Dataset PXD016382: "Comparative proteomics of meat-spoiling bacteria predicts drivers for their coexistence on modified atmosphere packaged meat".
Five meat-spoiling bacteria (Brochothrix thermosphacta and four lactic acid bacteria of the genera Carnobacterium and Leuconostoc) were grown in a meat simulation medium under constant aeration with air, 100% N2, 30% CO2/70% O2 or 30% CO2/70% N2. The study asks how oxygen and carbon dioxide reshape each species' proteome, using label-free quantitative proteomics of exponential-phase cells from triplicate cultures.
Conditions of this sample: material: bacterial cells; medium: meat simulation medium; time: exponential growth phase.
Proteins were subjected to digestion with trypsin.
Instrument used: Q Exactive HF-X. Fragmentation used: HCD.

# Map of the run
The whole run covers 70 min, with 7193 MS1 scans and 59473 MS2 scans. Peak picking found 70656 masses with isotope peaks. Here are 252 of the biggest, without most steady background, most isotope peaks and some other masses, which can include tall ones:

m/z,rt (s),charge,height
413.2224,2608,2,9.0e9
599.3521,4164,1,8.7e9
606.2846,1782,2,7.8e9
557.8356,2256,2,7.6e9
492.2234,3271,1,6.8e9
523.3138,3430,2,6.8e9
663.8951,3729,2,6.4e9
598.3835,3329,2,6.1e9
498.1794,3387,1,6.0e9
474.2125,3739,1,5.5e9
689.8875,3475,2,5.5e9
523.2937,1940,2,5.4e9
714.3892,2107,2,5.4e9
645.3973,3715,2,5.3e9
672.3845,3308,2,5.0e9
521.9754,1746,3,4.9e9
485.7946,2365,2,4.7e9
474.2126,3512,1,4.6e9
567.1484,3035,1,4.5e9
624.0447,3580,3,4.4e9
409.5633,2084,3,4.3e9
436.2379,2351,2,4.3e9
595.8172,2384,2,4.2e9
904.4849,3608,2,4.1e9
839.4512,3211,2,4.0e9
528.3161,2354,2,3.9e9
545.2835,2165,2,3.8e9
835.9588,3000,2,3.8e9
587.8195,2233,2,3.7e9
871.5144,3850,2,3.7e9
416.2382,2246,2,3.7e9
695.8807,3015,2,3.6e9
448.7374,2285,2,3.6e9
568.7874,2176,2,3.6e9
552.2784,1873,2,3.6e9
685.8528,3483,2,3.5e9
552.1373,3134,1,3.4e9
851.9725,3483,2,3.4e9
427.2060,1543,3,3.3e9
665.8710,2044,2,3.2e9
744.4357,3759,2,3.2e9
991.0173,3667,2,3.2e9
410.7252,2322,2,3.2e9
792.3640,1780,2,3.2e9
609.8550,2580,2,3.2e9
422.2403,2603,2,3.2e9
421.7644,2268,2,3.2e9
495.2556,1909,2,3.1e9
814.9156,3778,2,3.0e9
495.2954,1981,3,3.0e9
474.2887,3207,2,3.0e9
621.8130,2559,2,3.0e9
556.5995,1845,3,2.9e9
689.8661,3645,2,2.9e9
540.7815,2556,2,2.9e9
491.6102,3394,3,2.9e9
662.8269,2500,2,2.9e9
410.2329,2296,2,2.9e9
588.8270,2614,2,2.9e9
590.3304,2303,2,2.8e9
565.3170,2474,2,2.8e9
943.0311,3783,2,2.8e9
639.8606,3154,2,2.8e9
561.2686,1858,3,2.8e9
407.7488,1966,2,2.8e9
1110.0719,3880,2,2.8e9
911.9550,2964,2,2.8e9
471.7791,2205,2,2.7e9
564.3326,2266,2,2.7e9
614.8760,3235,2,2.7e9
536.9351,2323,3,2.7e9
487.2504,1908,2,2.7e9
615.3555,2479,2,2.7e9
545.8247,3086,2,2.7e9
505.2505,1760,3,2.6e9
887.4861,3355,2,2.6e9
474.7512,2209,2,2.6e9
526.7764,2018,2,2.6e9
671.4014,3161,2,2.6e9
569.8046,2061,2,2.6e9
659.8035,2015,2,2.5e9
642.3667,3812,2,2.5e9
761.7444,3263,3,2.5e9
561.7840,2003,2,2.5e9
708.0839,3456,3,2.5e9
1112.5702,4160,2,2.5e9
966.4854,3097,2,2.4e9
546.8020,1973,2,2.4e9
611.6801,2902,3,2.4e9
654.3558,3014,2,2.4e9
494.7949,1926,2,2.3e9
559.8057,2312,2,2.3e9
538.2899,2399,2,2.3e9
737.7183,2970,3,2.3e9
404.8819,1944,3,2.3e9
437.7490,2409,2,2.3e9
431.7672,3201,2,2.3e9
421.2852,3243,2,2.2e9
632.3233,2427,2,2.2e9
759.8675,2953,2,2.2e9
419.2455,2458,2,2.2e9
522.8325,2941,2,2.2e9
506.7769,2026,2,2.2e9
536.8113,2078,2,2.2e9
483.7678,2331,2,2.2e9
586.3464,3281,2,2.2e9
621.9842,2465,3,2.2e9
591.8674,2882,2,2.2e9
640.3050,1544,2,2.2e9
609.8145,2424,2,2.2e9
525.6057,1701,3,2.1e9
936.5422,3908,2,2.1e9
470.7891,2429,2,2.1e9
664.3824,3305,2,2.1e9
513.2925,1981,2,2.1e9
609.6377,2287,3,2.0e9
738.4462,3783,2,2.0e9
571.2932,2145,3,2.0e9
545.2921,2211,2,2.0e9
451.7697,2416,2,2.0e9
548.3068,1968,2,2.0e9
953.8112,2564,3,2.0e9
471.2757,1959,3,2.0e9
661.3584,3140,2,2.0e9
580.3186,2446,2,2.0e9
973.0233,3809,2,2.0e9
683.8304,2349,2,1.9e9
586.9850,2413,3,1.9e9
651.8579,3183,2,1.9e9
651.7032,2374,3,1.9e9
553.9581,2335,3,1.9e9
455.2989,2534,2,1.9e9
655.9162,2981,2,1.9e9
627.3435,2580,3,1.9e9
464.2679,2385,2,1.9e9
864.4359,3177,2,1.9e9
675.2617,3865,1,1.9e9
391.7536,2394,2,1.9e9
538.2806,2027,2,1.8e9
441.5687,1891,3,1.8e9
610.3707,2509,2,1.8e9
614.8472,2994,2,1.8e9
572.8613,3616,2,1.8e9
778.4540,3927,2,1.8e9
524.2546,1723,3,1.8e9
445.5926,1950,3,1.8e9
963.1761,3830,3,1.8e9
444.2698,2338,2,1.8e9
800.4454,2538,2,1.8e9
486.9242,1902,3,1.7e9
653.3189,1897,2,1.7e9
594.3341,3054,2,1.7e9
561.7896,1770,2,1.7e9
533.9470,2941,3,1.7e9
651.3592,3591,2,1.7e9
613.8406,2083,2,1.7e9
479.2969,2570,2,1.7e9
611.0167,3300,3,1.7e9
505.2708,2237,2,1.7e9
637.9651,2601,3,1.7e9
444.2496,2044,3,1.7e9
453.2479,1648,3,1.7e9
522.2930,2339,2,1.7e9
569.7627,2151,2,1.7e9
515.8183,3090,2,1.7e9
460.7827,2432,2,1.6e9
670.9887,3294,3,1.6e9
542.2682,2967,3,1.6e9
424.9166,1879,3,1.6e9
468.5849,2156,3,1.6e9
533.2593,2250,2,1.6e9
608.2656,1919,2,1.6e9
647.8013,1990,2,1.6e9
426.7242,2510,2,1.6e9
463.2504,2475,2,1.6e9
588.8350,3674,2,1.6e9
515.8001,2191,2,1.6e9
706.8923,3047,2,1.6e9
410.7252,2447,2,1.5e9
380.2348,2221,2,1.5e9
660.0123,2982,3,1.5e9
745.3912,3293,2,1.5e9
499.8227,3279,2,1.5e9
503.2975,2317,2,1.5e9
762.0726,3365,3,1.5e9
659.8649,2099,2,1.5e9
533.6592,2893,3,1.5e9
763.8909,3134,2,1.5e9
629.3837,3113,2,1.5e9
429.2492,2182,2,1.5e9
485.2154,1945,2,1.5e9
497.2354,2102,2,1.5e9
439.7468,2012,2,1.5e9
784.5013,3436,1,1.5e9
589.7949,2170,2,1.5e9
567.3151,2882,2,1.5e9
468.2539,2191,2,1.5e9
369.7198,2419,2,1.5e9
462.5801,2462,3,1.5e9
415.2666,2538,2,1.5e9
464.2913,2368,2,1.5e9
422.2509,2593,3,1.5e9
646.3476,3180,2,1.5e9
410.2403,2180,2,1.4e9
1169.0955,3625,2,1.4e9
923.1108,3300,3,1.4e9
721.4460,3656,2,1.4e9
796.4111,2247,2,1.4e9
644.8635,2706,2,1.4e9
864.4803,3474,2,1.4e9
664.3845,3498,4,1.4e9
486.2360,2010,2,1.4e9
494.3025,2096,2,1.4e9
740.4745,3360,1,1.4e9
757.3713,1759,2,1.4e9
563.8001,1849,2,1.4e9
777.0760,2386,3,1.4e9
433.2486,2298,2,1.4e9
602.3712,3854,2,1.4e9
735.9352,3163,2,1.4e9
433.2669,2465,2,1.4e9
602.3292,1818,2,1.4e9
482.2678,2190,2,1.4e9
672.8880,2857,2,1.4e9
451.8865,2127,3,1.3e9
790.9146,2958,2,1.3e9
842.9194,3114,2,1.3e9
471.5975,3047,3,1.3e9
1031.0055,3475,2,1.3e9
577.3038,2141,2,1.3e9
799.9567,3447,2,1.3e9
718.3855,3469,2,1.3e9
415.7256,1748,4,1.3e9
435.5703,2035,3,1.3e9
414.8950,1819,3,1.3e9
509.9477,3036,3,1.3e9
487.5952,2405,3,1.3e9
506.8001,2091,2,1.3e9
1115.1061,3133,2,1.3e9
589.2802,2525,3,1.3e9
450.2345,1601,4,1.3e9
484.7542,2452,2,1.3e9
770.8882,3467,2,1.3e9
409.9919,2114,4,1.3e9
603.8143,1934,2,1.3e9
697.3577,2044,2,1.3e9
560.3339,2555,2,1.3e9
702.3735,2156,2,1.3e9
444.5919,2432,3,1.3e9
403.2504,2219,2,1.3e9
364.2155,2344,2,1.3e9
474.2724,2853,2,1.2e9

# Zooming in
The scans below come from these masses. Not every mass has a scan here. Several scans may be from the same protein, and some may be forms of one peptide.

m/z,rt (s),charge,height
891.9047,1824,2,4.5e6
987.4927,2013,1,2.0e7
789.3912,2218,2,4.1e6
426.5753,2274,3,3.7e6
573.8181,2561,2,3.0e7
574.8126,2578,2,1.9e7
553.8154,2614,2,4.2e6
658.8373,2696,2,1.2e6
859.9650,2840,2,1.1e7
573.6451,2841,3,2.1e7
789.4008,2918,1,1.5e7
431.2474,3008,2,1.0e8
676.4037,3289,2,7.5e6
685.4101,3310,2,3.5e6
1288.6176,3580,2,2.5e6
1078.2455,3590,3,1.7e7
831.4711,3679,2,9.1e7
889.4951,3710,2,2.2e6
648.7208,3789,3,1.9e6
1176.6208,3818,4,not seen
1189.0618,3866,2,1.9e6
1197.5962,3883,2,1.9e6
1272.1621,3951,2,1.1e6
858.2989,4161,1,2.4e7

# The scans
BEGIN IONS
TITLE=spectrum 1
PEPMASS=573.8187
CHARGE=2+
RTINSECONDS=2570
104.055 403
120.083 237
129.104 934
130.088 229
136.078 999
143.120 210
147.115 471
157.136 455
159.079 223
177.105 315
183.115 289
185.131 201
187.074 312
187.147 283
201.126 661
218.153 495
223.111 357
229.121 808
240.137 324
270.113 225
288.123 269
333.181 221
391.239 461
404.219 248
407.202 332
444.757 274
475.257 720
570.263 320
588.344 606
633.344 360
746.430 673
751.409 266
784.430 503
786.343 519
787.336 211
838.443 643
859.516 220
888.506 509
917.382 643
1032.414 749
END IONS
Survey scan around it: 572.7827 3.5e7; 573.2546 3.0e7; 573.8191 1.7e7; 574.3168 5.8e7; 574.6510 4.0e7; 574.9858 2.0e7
Peaks accounted for:
| m/z | ion |
|---|---|
| 120.083 | imm(F) |
| 129.104 | y1-H2O |
| 130.088 | y1-NH3 |
| 147.115 | y1 |
| 159.079 | a2 |
| 187.074 | b2 |
| 270.113 | b3-H2O |
| 288.123 | b3 |
| 391.239 | y3 |
| 633.344 | y5 |
| 746.430 | y6 |
| 859.516 | y7 |
Likeliest peptide: GETLINQPFK - high
From: Diaminopimelate epimerase (dapF, A0A2R8A198)
Probably mixed in: IDMSEYMEK (2+), giving b2 229.121, y3 407.202, y4 570.263, y6 786.343, y7 917.382, y8 1032.414

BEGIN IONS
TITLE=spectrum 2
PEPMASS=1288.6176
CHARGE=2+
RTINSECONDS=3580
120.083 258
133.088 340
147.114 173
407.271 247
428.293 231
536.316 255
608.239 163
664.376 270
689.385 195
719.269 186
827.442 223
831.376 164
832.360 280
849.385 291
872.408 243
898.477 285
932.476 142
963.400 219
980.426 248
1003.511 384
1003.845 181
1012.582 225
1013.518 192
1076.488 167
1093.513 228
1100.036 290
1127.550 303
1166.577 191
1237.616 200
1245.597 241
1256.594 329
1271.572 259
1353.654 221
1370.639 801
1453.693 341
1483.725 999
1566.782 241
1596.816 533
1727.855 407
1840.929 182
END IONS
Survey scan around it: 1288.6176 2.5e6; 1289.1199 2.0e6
Peaks accounted for:
| m/z | ion |
|---|---|
| 120.083 | imm(F) |
| 147.114 | y1 |
| 407.271 | y3 |
| 536.316 | y4 |
| 608.239 | b6 |
| 664.376 | y5 |
| 719.269 | b7-NH3 |
| 827.442 | y6 |
| 831.376 | b8-H2O |
| 832.360 | b8-NH3 |
| 849.385 | b8 |
| 898.477 | y7 |
| 963.400 | b9-NH3 |
| 980.426 | b9 |
| 1076.488 | b10-NH3 |
| 1093.513 | b10 |
| 1127.550 | y9 |
| 1256.594 | y10 |
| 1370.639 | y11 |
| 1483.725 | y12 |
| 1596.816 | y13 |
| 1727.855 | y14 |
| 1840.929 | y15 |
Likeliest peptide: GDFSNSQLMILNENDAYQEFIK - high
From: Diaminopimelate epimerase (dapF, A0A2R8A198)

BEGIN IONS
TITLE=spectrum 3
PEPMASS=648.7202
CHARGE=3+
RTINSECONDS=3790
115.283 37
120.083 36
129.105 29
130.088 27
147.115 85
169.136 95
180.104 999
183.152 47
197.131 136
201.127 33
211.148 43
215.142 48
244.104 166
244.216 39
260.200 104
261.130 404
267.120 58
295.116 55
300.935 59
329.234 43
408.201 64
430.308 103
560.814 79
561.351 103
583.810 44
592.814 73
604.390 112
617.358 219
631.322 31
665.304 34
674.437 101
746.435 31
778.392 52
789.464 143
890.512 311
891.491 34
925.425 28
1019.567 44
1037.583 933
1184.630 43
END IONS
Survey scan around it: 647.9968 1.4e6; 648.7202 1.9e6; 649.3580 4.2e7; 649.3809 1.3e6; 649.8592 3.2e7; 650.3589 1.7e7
Peaks accounted for:
| m/z | ion |
|---|---|
| 130.088 | y1-NH3 |
| 147.115 | y1 |
| 215.142 | a2 |
| 746.435 | y14^2+ |
| 890.512 | b17-H2O^2+ |
Likeliest peptide: EIPIVGILQLTSHPALDK - low
From: ABC transporter substrate-binding protein (CKN69_10075, A0A5F0MBX2), if the peptide is right

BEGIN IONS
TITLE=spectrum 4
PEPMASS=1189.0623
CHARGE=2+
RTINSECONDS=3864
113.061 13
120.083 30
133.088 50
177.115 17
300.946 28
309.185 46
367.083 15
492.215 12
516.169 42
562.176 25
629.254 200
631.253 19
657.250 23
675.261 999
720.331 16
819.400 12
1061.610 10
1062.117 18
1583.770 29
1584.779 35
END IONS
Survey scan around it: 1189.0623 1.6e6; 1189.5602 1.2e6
Peaks accounted for: no assignments
Likeliest peptide: not identified

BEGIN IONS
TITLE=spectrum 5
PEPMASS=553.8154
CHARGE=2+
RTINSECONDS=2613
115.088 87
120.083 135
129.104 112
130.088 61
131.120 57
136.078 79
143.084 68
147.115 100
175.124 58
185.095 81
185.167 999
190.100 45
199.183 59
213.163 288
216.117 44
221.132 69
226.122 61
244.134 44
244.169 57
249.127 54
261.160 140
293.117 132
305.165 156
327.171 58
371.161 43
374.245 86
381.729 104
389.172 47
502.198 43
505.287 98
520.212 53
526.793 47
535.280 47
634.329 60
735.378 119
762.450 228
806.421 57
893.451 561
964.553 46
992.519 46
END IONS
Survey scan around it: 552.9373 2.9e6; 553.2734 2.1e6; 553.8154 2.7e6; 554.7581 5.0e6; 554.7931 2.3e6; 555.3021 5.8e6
Peaks accounted for:
| m/z | ion |
|---|---|
| 115.088 | a2 |
| 129.104 | y1-H2O |
| 130.088 | y1-NH3 |
| 136.078 | imm(Y) |
| 143.084 | b2 |
| 147.115 | y1 |
| 226.122 | b3-H2O |
| 244.134 | b3 |
| 327.171 | b4-H2O |
| 381.729 | y6^2+ |
| 535.280 | y4-NH3 |
| 762.450 | y6 |
| 964.553 | y8 |
Likeliest peptide: AATTPIEYLK - fairly high
From: ABC transporter substrate-binding protein (CKN69_10075, A0A5F0MBX2)

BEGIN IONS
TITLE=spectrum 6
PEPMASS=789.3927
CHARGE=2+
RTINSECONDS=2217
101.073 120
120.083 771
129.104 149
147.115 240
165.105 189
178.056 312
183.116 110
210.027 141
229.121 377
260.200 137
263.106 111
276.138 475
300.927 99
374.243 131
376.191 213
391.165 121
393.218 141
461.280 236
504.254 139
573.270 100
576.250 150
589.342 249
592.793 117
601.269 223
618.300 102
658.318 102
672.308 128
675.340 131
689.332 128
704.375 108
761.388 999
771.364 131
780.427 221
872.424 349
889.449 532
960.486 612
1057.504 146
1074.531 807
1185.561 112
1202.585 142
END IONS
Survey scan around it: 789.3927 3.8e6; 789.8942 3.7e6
Peaks accounted for:
| m/z | ion |
|---|---|
| 101.073 | imm(Q) |
| 120.083 | imm(F) |
| 129.104 | y1-H2O |
| 147.115 | y1 |
| 229.121 | b2 |
| 260.200 | y2 |
| 263.106 | int. DF |
| 276.138 | int. FQ |
| 374.243 | y3 |
| 376.191 | b3 |
| 391.165 | int. DFQ |
| 461.280 | y4 |
| 504.254 | b4 |
| 589.342 | y5 |
| 592.793 | y11-H2O^2+ |
| 601.269 | b5-NH3 |
| 618.300 | b5 |
| 672.308 | b6-NH3 |
| 675.340 | y12^2+ |
| 689.332 | b6 |
| 704.375 | y6 |
| 761.388 | y7 |
| 872.424 | y8-NH3 |
| 889.449 | y8 |
| 960.486 | y9 |
| 1057.504 | y10-NH3 |
| 1074.531 | y10 |
| 1185.561 | y11-NH3 |
| 1202.585 | y11 |
Likeliest peptide: IDFQNAQGDQSNLK - high
From: ABC transporter substrate-binding protein (CKN69_10075, A0A5F0MBX2)

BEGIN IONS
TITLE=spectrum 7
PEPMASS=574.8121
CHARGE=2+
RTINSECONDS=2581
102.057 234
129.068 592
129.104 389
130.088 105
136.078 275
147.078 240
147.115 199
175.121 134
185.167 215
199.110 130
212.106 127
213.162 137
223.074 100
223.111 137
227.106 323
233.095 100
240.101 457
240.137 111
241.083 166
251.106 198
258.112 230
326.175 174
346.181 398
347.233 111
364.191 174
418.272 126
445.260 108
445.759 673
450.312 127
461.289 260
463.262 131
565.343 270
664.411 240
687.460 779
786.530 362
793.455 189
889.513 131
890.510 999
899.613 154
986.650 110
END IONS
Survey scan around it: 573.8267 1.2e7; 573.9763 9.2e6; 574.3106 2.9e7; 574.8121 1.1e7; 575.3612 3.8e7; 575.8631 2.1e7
Peaks accounted for: no assignments
Likeliest peptide: unidentified

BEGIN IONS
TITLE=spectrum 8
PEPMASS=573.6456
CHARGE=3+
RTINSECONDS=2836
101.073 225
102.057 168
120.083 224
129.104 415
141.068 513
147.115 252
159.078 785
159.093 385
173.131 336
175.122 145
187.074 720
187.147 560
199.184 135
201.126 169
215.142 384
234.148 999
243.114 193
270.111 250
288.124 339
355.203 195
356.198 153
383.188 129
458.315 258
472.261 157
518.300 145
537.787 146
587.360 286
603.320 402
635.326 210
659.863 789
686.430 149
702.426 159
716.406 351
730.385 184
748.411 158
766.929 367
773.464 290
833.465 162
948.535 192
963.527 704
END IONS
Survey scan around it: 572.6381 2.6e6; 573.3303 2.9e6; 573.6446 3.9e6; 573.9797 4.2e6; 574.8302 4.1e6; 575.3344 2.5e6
Against scan 1, the neutral mass is about 572.29 Da heavier. Recurring here: scan 1's b2, b3 and y1. Shifted by that mass: that scan's y3 to 963.527 (y8 here).
Peaks accounted for:
| m/z | ion |
|---|---|
| 101.073 | imm(Q) |
| 102.057 | imm(E) |
| 120.083 | imm(F) |
| 129.104 | y1-H2O |
| 147.115 | y1 |
| 159.078 | a2 |
| 187.074 | b2 |
| 187.147 | int. TL-CO |
| 215.142 | int. TL |
| 234.148 | y2 |
| 243.114 | int. NQ |
| 270.111 | b3-H2O |
| 288.124 | b3 |
| 356.198 | int. INQ |
| 537.787 | y9-NH3^2+ |
| 603.320 | y10^2+ |
| 659.863 | y11^2+ |
| 716.406 | y12^2+ |
| 730.385 | int. PFKELD |
| 766.929 | y13^2+ |
| 963.527 | y8 |
Likeliest peptide: GETLINQPFKELDSK - high
From: Diaminopimelate epimerase (dapF, A0A2R8A198)

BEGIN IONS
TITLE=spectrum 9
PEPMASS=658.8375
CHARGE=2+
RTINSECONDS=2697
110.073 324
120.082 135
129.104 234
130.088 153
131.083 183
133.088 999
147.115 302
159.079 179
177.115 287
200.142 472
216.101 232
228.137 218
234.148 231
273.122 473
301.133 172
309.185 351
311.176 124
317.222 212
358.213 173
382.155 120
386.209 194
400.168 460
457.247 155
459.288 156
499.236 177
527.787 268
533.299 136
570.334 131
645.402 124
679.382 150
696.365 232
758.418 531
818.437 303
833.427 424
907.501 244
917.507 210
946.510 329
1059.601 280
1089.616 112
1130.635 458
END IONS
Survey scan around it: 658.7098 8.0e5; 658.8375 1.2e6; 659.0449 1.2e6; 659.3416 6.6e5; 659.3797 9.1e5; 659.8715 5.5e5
Peaks accounted for:
| m/z | ion |
|---|---|
| 110.073 | imm(H) |
| 120.082 | imm(F) |
| 129.104 | y1-H2O |
| 130.088 | y1-NH3 |
| 147.115 | y1 |
| 234.148 | y2 |
| 382.155 | b3-H2O |
| 400.168 | b3 |
| 499.236 | b4 |
| 527.787 | y9^2+ |
| 818.437 | y7 |
| 917.507 | y8 |
Likeliest peptide: DFHVLEINDSK - high
From: Ribonuclease HII (rnhB, A0A2R8A097)

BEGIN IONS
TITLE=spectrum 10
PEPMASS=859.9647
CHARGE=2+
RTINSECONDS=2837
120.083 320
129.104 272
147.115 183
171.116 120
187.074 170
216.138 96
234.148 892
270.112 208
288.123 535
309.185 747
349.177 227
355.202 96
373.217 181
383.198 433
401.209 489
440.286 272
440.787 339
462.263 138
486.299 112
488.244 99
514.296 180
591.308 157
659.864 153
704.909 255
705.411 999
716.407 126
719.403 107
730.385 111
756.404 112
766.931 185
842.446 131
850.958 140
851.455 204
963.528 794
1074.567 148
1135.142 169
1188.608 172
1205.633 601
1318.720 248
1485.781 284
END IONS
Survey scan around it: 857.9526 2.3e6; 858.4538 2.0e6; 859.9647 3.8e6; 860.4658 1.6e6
The same neutral mass as scan 8, in a different charge state and at about the same time. The peaks in common include scan 8's b2, b3, y1, y2, y8, y11^2+, y12^2+ and y13^2+.
Peaks accounted for:
| m/z | ion |
|---|---|
| 120.083 | imm(F) |
| 129.104 | y1-H2O |
| 147.115 | y1 |
| 187.074 | b2 |
| 216.138 | y2-H2O |
| 234.148 | y2 |
| 270.112 | b3-H2O |
| 288.123 | b3 |
| 349.177 | y3 |
| 383.198 | b4-H2O |
| 401.209 | b4 |
| 462.263 | y4 |
| 486.299 | a5 |
| 514.296 | b5 |
| 591.308 | y5 |
| 659.864 | y11^2+ |
| 716.407 | y12^2+ |
| 719.403 | y6 |
| 730.385 | int. PFKELD |
| 756.404 | b7 |
| 766.931 | y13^2+ |
| 850.958 | parent-H2O^2+ |
| 851.455 | parent-NH3^2+ |
| 963.528 | y8 |
| 1074.567 | y9-NH3 |
| 1188.608 | y10-NH3 |
| 1205.633 | y10 |
| 1318.720 | y11 |
| 1485.781 | b13 |
Likeliest peptide: GETLINQPFKELDSK - high
From: Diaminopimelate epimerase (dapF, A0A2R8A198)

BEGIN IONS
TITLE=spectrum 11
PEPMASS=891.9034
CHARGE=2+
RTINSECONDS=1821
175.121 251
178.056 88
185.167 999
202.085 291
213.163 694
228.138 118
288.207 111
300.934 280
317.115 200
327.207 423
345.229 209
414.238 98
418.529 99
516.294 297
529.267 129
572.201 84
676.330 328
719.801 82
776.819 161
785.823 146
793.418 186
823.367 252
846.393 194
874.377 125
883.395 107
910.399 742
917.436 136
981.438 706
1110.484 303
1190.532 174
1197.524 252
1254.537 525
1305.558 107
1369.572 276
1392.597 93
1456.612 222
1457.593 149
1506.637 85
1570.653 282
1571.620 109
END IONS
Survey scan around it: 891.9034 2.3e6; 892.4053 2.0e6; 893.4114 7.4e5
Peaks accounted for:
| m/z | ion |
|---|---|
| 175.121 | y1 |
| 185.167 | a2 |
| 202.085 | int. NS |
| 213.163 | b2 |
| 228.138 | int. IN |
| 288.207 | y2 |
| 317.115 | int. NSD |
| 327.207 | b3 |
| 345.229 | y3 |
| 414.238 | b4 |
| 516.294 | y5 |
| 529.267 | b5 |
| 676.330 | y6 |
| 719.801 | y14-H2O^2+ |
| 776.819 | y15-H2O^2+ |
| 785.823 | y15^2+ |
| 823.367 | y7 |
| 883.395 | parent-NH3^2+ |
| 910.399 | y8 |
| 917.436 | y9-CH4SO |
| 981.438 | y9 |
| 1110.484 | y10 |
| 1190.532 | y12-CH4SO |
| 1197.524 | y11 |
| 1254.537 | y12 |
| 1305.558 | y13-CH4SO |
| 1369.572 | y13 |
| 1392.597 | y14-CH4SO |
| 1456.612 | y14 |
| 1506.637 | y15-CH4SO |
| 1570.653 | y15 |
Likeliest peptide: VINSDGSEASM[Oxidation]C[Carbamidomethyl]GNGLR - high
From: Diaminopimelate epimerase (dapF, A0A2R8A198)

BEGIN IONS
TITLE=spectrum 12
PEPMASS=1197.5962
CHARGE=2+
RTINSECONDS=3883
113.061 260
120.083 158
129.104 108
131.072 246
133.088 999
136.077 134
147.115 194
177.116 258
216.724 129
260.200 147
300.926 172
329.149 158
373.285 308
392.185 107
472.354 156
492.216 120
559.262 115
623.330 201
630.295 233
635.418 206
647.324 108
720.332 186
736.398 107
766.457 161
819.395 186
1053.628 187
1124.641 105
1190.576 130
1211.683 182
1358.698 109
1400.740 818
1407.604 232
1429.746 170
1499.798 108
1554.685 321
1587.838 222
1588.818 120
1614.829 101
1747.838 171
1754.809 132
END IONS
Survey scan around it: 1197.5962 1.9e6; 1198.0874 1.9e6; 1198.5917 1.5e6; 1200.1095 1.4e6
Peaks accounted for:
| m/z | ion |
|---|---|
| 120.083 | imm(F) |
| 129.104 | a2 |
| 136.077 | imm(Y) |
| 147.115 | y1 |
| 260.200 | y2 |
| 373.285 | y3 |
| 472.354 | y4 |
| 559.262 | b6-NH3 |
| 630.295 | b7-NH3 |
| 635.418 | y5 |
| 647.324 | b7 |
| 766.457 | y6 |
| 1053.628 | y9 |
| 1124.641 | y10 |
| 1211.683 | y11 |
| 1358.698 | y12 |
| 1429.746 | y13 |
| 1587.838 | y15 |
| 1747.838 | y16 |
Likeliest peptide: GVGFTNAC[Carbamidomethyl]GTAM[Oxidation]SASSLMYVLLK - high
From: Diaminopimelate epimerase (dapF, A0A2R8A198)

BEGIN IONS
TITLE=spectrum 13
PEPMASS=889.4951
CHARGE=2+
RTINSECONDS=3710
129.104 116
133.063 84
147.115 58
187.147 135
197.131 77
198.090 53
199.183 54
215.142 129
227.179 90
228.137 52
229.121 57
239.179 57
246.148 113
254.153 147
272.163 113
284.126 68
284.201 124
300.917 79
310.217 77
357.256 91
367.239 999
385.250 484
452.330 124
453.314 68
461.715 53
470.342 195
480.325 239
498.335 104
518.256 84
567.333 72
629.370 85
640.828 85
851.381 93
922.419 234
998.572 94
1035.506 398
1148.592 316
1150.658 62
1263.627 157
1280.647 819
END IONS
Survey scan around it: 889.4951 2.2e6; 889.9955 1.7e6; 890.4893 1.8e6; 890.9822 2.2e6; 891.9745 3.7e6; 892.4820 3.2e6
Peaks accounted for:
| m/z | ion |
|---|---|
| 133.063 | y1 |
| 187.147 | int. IT-CO |
| 197.131 | int. IT-H2O |
| 199.183 | int. II-CO |
| 215.142 | int. IT |
| 227.179 | int. II |
| 228.137 | y2-H2O |
| 229.121 | y2-NH3 |
| 246.148 | y2 |
| 254.153 | int. GIT-H2O |
| 272.163 | int. GIT |
| 284.201 | b3 |
| 357.256 | a4 |
| 367.239 | b4-H2O |
| 385.250 | b4 |
| 470.342 | a5 |
| 480.325 | b5-H2O |
| 498.335 | b5 |
| 567.333 | y5 |
| 640.828 | y11^2+ |
| 1263.627 | y11-NH3 |
| 1280.647 | y11 |
Likeliest peptide: LGITIPQEMLDHAIIN - fairly high
From: ABC transporter substrate-binding protein (CKN69_10075, A0A5F0MBX2)

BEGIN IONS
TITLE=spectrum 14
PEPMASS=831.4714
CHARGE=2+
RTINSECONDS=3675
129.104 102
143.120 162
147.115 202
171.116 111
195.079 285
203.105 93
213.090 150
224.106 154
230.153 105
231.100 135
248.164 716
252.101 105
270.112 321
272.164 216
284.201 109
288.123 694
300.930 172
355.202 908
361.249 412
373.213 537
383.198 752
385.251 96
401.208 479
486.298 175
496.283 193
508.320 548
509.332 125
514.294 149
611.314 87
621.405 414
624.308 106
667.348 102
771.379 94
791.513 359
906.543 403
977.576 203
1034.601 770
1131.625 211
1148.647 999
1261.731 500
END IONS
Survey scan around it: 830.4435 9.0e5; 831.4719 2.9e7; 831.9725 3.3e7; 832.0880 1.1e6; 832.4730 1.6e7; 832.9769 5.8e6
Peaks accounted for:
| m/z | ion |
|---|---|
| 129.104 | y1-H2O |
| 143.120 | int. GL-CO |
| 147.115 | y1 |
| 171.116 | int. GL |
| 203.105 | a2 |
| 213.090 | b2-H2O |
| 230.153 | y2-H2O |
| 231.100 | b2 |
| 248.164 | y2 |
| 270.112 | b3-H2O |
| 272.164 | int. TGL |
| 284.201 | int. GLL |
| 288.123 | b3 |
| 361.249 | y3 |
| 373.213 | a4 |
| 383.198 | b4-H2O |
| 385.251 | int. TGLL |
| 401.208 | b4 |
| 486.298 | a5 |
| 496.283 | b5-H2O |
| 508.320 | y4 |
| 514.294 | b5 |
| 611.314 | b6-NH3 |
| 621.405 | y5 |
| 667.348 | b7-H2O |
| 791.513 | y7 |
| 906.543 | y8 |
| 977.576 | y9 |
| 1034.601 | y10 |
| 1131.625 | y11-NH3 |
| 1148.647 | y11 |
| 1261.731 | y12 |
Likeliest peptide: ETGLLNGADGILFITK - high
From: Diaminopimelate epimerase (dapF, A0A2R8A198)

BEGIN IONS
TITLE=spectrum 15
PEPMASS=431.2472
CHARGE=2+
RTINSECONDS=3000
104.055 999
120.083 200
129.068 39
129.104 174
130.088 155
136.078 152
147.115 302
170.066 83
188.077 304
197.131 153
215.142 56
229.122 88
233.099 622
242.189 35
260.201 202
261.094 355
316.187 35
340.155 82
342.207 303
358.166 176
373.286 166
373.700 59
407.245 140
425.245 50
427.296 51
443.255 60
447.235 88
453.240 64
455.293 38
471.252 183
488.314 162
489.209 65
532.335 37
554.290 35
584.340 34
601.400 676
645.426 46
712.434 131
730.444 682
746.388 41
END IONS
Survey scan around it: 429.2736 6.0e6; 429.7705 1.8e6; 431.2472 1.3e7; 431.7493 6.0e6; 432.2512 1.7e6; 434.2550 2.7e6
Peaks accounted for:
| m/z | ion |
|---|---|
| 104.055 | imm(M) |
| 129.104 | y1-H2O |
| 130.088 | y1-NH3 |
| 147.115 | y1 |
| 229.122 | int. LD |
| 233.099 | a2 |
| 242.189 | y2-H2O |
| 260.201 | y2 |
| 261.094 | b2 |
| 340.155 | int. ELD-H2O |
| 342.207 | int. LDL |
| 358.166 | int. ELD |
| 373.286 | y3 |
| 455.293 | int. LDLI |
| 471.252 | int. ELDL |
| 488.314 | y4 |
| 489.209 | b4 |
| 601.400 | y5 |
| 712.434 | y6-H2O |
| 730.444 | y6 |
Likeliest peptide: MELDLIK - high
From: Diaminopimelate epimerase (dapF, A0A2R8A198)

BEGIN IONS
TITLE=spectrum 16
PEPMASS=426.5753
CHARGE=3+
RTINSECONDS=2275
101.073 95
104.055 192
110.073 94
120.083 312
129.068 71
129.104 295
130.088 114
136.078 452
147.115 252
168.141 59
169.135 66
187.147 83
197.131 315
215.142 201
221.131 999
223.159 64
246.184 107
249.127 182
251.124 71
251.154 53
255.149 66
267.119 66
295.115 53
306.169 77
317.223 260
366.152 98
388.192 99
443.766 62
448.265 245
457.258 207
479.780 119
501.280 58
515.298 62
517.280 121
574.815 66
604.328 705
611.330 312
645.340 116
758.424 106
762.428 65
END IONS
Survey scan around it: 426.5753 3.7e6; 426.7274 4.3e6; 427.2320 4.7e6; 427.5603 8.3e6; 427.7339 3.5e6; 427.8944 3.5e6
Peaks accounted for:
| m/z | ion |
|---|---|
| 101.073 | imm(Q) |
| 104.055 | imm(M) |
| 120.083 | imm(F) |
| 129.104 | y1-H2O |
| 130.088 | y1-NH3 |
| 147.115 | y1 |
| 221.131 | a2 |
| 249.127 | b2 |
| 479.780 | y8^2+ |
| 515.298 | y9^2+ |
| 762.428 | y6 |
Likeliest peptide: TFAPVKDQIMK - fairly high
From: Ribonuclease HII (rnhB, A0A2R8A097)

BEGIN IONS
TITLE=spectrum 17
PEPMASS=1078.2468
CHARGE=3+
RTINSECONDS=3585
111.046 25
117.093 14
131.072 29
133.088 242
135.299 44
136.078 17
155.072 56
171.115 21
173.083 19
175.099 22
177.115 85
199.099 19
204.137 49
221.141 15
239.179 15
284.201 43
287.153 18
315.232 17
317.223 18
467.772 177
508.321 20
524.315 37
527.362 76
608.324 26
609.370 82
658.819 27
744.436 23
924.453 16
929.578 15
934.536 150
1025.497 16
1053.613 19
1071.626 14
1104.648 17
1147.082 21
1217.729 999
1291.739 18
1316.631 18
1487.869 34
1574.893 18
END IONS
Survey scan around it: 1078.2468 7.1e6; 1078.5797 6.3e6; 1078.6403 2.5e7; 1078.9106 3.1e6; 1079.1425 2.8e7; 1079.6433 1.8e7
Peaks accounted for:
| m/z | ion |
|---|---|
| 136.078 | imm(Y) |
| 204.137 | y2 |
| 317.223 | y3 |
| 527.362 | y5 |
| 658.819 | b12^2+ |
| 744.436 | y14^2+ |
| 924.453 | b9 |
| 929.578 | y9 |
| 1025.497 | b10 |
| 1291.739 | y12 |
| 1316.631 | b12 |
| 1487.869 | y14 |
| 1574.893 | y15 |
Likeliest peptide: TTEIGHDVATYQVEISPVSFQTSTLPLIGK picked at isotope +1 - fairly high
From: Diaminopimelate epimerase (dapF, A0A2R8A198)

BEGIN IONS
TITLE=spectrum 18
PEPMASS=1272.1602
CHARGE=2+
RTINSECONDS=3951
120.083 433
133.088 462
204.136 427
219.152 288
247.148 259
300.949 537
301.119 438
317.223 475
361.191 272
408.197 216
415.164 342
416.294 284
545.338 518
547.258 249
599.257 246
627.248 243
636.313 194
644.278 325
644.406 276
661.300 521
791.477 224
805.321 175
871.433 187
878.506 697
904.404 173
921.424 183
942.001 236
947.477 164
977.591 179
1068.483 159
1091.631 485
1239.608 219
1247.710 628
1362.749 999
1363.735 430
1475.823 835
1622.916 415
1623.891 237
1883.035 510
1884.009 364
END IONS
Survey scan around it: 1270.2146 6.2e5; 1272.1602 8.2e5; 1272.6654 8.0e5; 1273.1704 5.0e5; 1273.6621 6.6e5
Peaks accounted for:
| m/z | ion |
|---|---|
| 120.083 | imm(F) |
| 204.136 | y2 |
| 219.152 | a2 |
| 247.148 | b2 |
| 301.119 | int. NGE |
| 317.223 | y3 |
| 361.191 | b3 |
| 408.197 | int. PYF |
| 415.164 | int. NGEN |
| 416.294 | y4 |
| 545.338 | y5 |
| 547.258 | b5 |
| 636.313 | int. PYFID |
| 644.278 | b6-NH3 |
| 644.406 | y6 |
| 661.300 | b6 |
| 791.477 | y7 |
| 878.506 | y8 |
| 904.404 | b8-NH3 |
| 921.424 | b8 |
| 942.001 | y17^2+ |
| 977.591 | y9 |
| 1068.483 | b9 |
| 1091.631 | y10 |
| 1247.710 | y12 |
| 1362.749 | y13 |
| 1475.823 | y14 |
| 1622.916 | y15 |
| 1883.035 | y17 |
Likeliest peptide: FVNGENPYFIDGVNVSFVEVLGK - high
From: Diaminopimelate epimerase (dapF, A0A2R8A198)

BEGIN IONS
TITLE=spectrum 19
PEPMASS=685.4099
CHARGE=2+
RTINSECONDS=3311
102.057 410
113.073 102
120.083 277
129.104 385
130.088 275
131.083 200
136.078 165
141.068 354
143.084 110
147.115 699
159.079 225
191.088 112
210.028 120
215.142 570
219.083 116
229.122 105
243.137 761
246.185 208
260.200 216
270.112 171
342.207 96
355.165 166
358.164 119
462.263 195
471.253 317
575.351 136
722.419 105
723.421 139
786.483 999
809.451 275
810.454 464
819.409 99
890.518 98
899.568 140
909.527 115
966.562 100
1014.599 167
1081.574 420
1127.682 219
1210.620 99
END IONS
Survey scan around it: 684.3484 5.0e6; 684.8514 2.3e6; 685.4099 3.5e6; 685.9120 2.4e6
Peaks accounted for:
| m/z | ion |
|---|---|
| 102.057 | imm(E) |
| 129.104 | y1-H2O |
| 130.088 | y1-NH3 |
| 147.115 | y1 |
| 215.142 | a2 |
| 229.122 | int. LD |
| 243.137 | b2 |
| 260.200 | y2 |
| 342.207 | int. LDI |
| 358.164 | int. ELD |
| 471.253 | b4 |
| 786.483 | y7 |
| 809.451 | b7 |
| 899.568 | y8 |
| 1014.599 | y9 |
| 1127.682 | y10 |
Likeliest peptide: LELDIPQTSIIK - high
From: Ribonuclease HII (rnhB, A0A2R8A097)

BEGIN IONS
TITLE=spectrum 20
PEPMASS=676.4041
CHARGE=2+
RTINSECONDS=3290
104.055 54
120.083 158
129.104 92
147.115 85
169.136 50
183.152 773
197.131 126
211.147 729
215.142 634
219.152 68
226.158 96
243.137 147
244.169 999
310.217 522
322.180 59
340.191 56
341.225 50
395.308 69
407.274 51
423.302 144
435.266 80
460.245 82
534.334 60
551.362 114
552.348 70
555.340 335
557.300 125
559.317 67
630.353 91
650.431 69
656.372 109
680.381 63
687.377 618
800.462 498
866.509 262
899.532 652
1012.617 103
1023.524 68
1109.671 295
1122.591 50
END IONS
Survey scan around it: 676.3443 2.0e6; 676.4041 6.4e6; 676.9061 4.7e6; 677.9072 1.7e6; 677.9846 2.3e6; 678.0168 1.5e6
Peaks accounted for:
| m/z | ion |
|---|---|
| 129.104 | y1-H2O |
| 147.115 | y1 |
| 183.152 | int. IP-CO |
| 211.147 | int. IP |
| 215.142 | a2 |
| 226.158 | y2-H2O |
| 243.137 | b2 |
| 244.169 | y2 |
| 310.217 | int. PIV |
| 322.180 | b3-H2O |
| 340.191 | b3 |
| 341.225 | int. VLGA |
| 423.302 | int. IPIV |
| 435.266 | b4-H2O |
| 460.245 | y4 |
| 534.334 | b5-H2O |
| 551.362 | int. PIVLGA |
| 552.348 | b5 |
| 555.340 | y11^2+ |
| 559.317 | y5 |
| 630.353 | y6 |
| 687.377 | y7 |
| 800.462 | y8 |
| 899.532 | y9 |
| 1012.617 | y10 |
| 1109.671 | y11 |
Likeliest peptide: EIPIVLGAVTDPK - high
From: ABC transporter substrate-binding protein (CKN69_10075, A0A5F0MBX2)

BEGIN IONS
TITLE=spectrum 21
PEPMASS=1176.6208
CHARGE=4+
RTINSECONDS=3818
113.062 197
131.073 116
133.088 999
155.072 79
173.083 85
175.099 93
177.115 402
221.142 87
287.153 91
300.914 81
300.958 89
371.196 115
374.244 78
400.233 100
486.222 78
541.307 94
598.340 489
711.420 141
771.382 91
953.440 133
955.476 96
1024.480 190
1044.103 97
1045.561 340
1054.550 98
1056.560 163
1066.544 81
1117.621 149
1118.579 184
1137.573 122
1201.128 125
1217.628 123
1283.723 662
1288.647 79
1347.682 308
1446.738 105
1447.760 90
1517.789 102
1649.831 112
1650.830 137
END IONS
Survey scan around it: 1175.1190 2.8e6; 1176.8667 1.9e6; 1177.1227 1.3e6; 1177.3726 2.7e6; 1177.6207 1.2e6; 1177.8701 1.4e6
Peaks accounted for: no assignments
Likeliest peptide: none found

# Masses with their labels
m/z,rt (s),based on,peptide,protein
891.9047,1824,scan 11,VINSDGSEASM[Oxidation]C[Carbamidomethyl]GNGLR,dapF
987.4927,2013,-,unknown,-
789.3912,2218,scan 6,IDFQNAQGDQSNLK,ABC transporter substrate-binding protein (A0A5F0MBX2)
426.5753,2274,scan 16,TFAPVKDQIMK,rnhB
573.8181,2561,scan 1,GETLINQPFK,dapF
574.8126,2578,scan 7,unknown,-
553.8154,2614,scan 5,AATTPIEYLK,ABC transporter substrate-binding protein (A0A5F0MBX2)
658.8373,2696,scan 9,DFHVLEINDSK,rnhB
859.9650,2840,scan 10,GETLINQPFKELDSK,dapF
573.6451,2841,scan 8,GETLINQPFKELDSK,dapF
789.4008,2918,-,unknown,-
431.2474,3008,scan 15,MELDLIK,dapF
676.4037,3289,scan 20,EIPIVLGAVTDPK,ABC transporter substrate-binding protein (A0A5F0MBX2)
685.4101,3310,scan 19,LELDIPQTSIIK,rnhB
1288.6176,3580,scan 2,GDFSNSQLMILNENDAYQEFIK,dapF
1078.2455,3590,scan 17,TTEIGHDVATYQVEISPVSFQTSTLPLIGK picked at isotope +1,dapF
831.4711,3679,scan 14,ETGLLNGADGILFITK,dapF
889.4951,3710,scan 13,LGITIPQEMLDHAIIN,ABC transporter substrate-binding protein (A0A5F0MBX2)
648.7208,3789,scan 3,EIPIVGILQLTSHPALDK (uncertain),"ABC transporter substrate-binding protein (A0A5F0MBX2), if the peptide is right"
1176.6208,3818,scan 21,unknown,-
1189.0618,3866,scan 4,unknown,-
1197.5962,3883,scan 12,GVGFTNAC[Carbamidomethyl]GTAM[Oxidation]SASSLMYVLLK,dapF
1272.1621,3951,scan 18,FVNGENPYFIDGVNVSFVEVLGK,dapF
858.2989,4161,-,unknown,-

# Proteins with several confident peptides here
- Scans 1, 2, 8, 10, 11, 12, 14, 15, 17 and 18: 9 peptides of Diaminopimelate epimerase (dapF, A0A2R8A198). These scans cover residues 1-7, 43-58, 70-86, 115-159, 192-214, 225-247 and 300-321 of its 330 residues.
- Scans 5, 6, 13 and 20: 4 peptides of ABC transporter substrate-binding protein (CKN69_10075, A0A5F0MBX2). These scans cover residues 71-84, 115-127, 289-298 and 312-327 of its 327 residues. Scan 3 may belong here too.
- Scans 9, 16 and 19: 3 peptides of Ribonuclease HII (rnhB, A0A2R8A097). These scans cover residues 100-110, 175-186 and 248-258 of its 260 residues.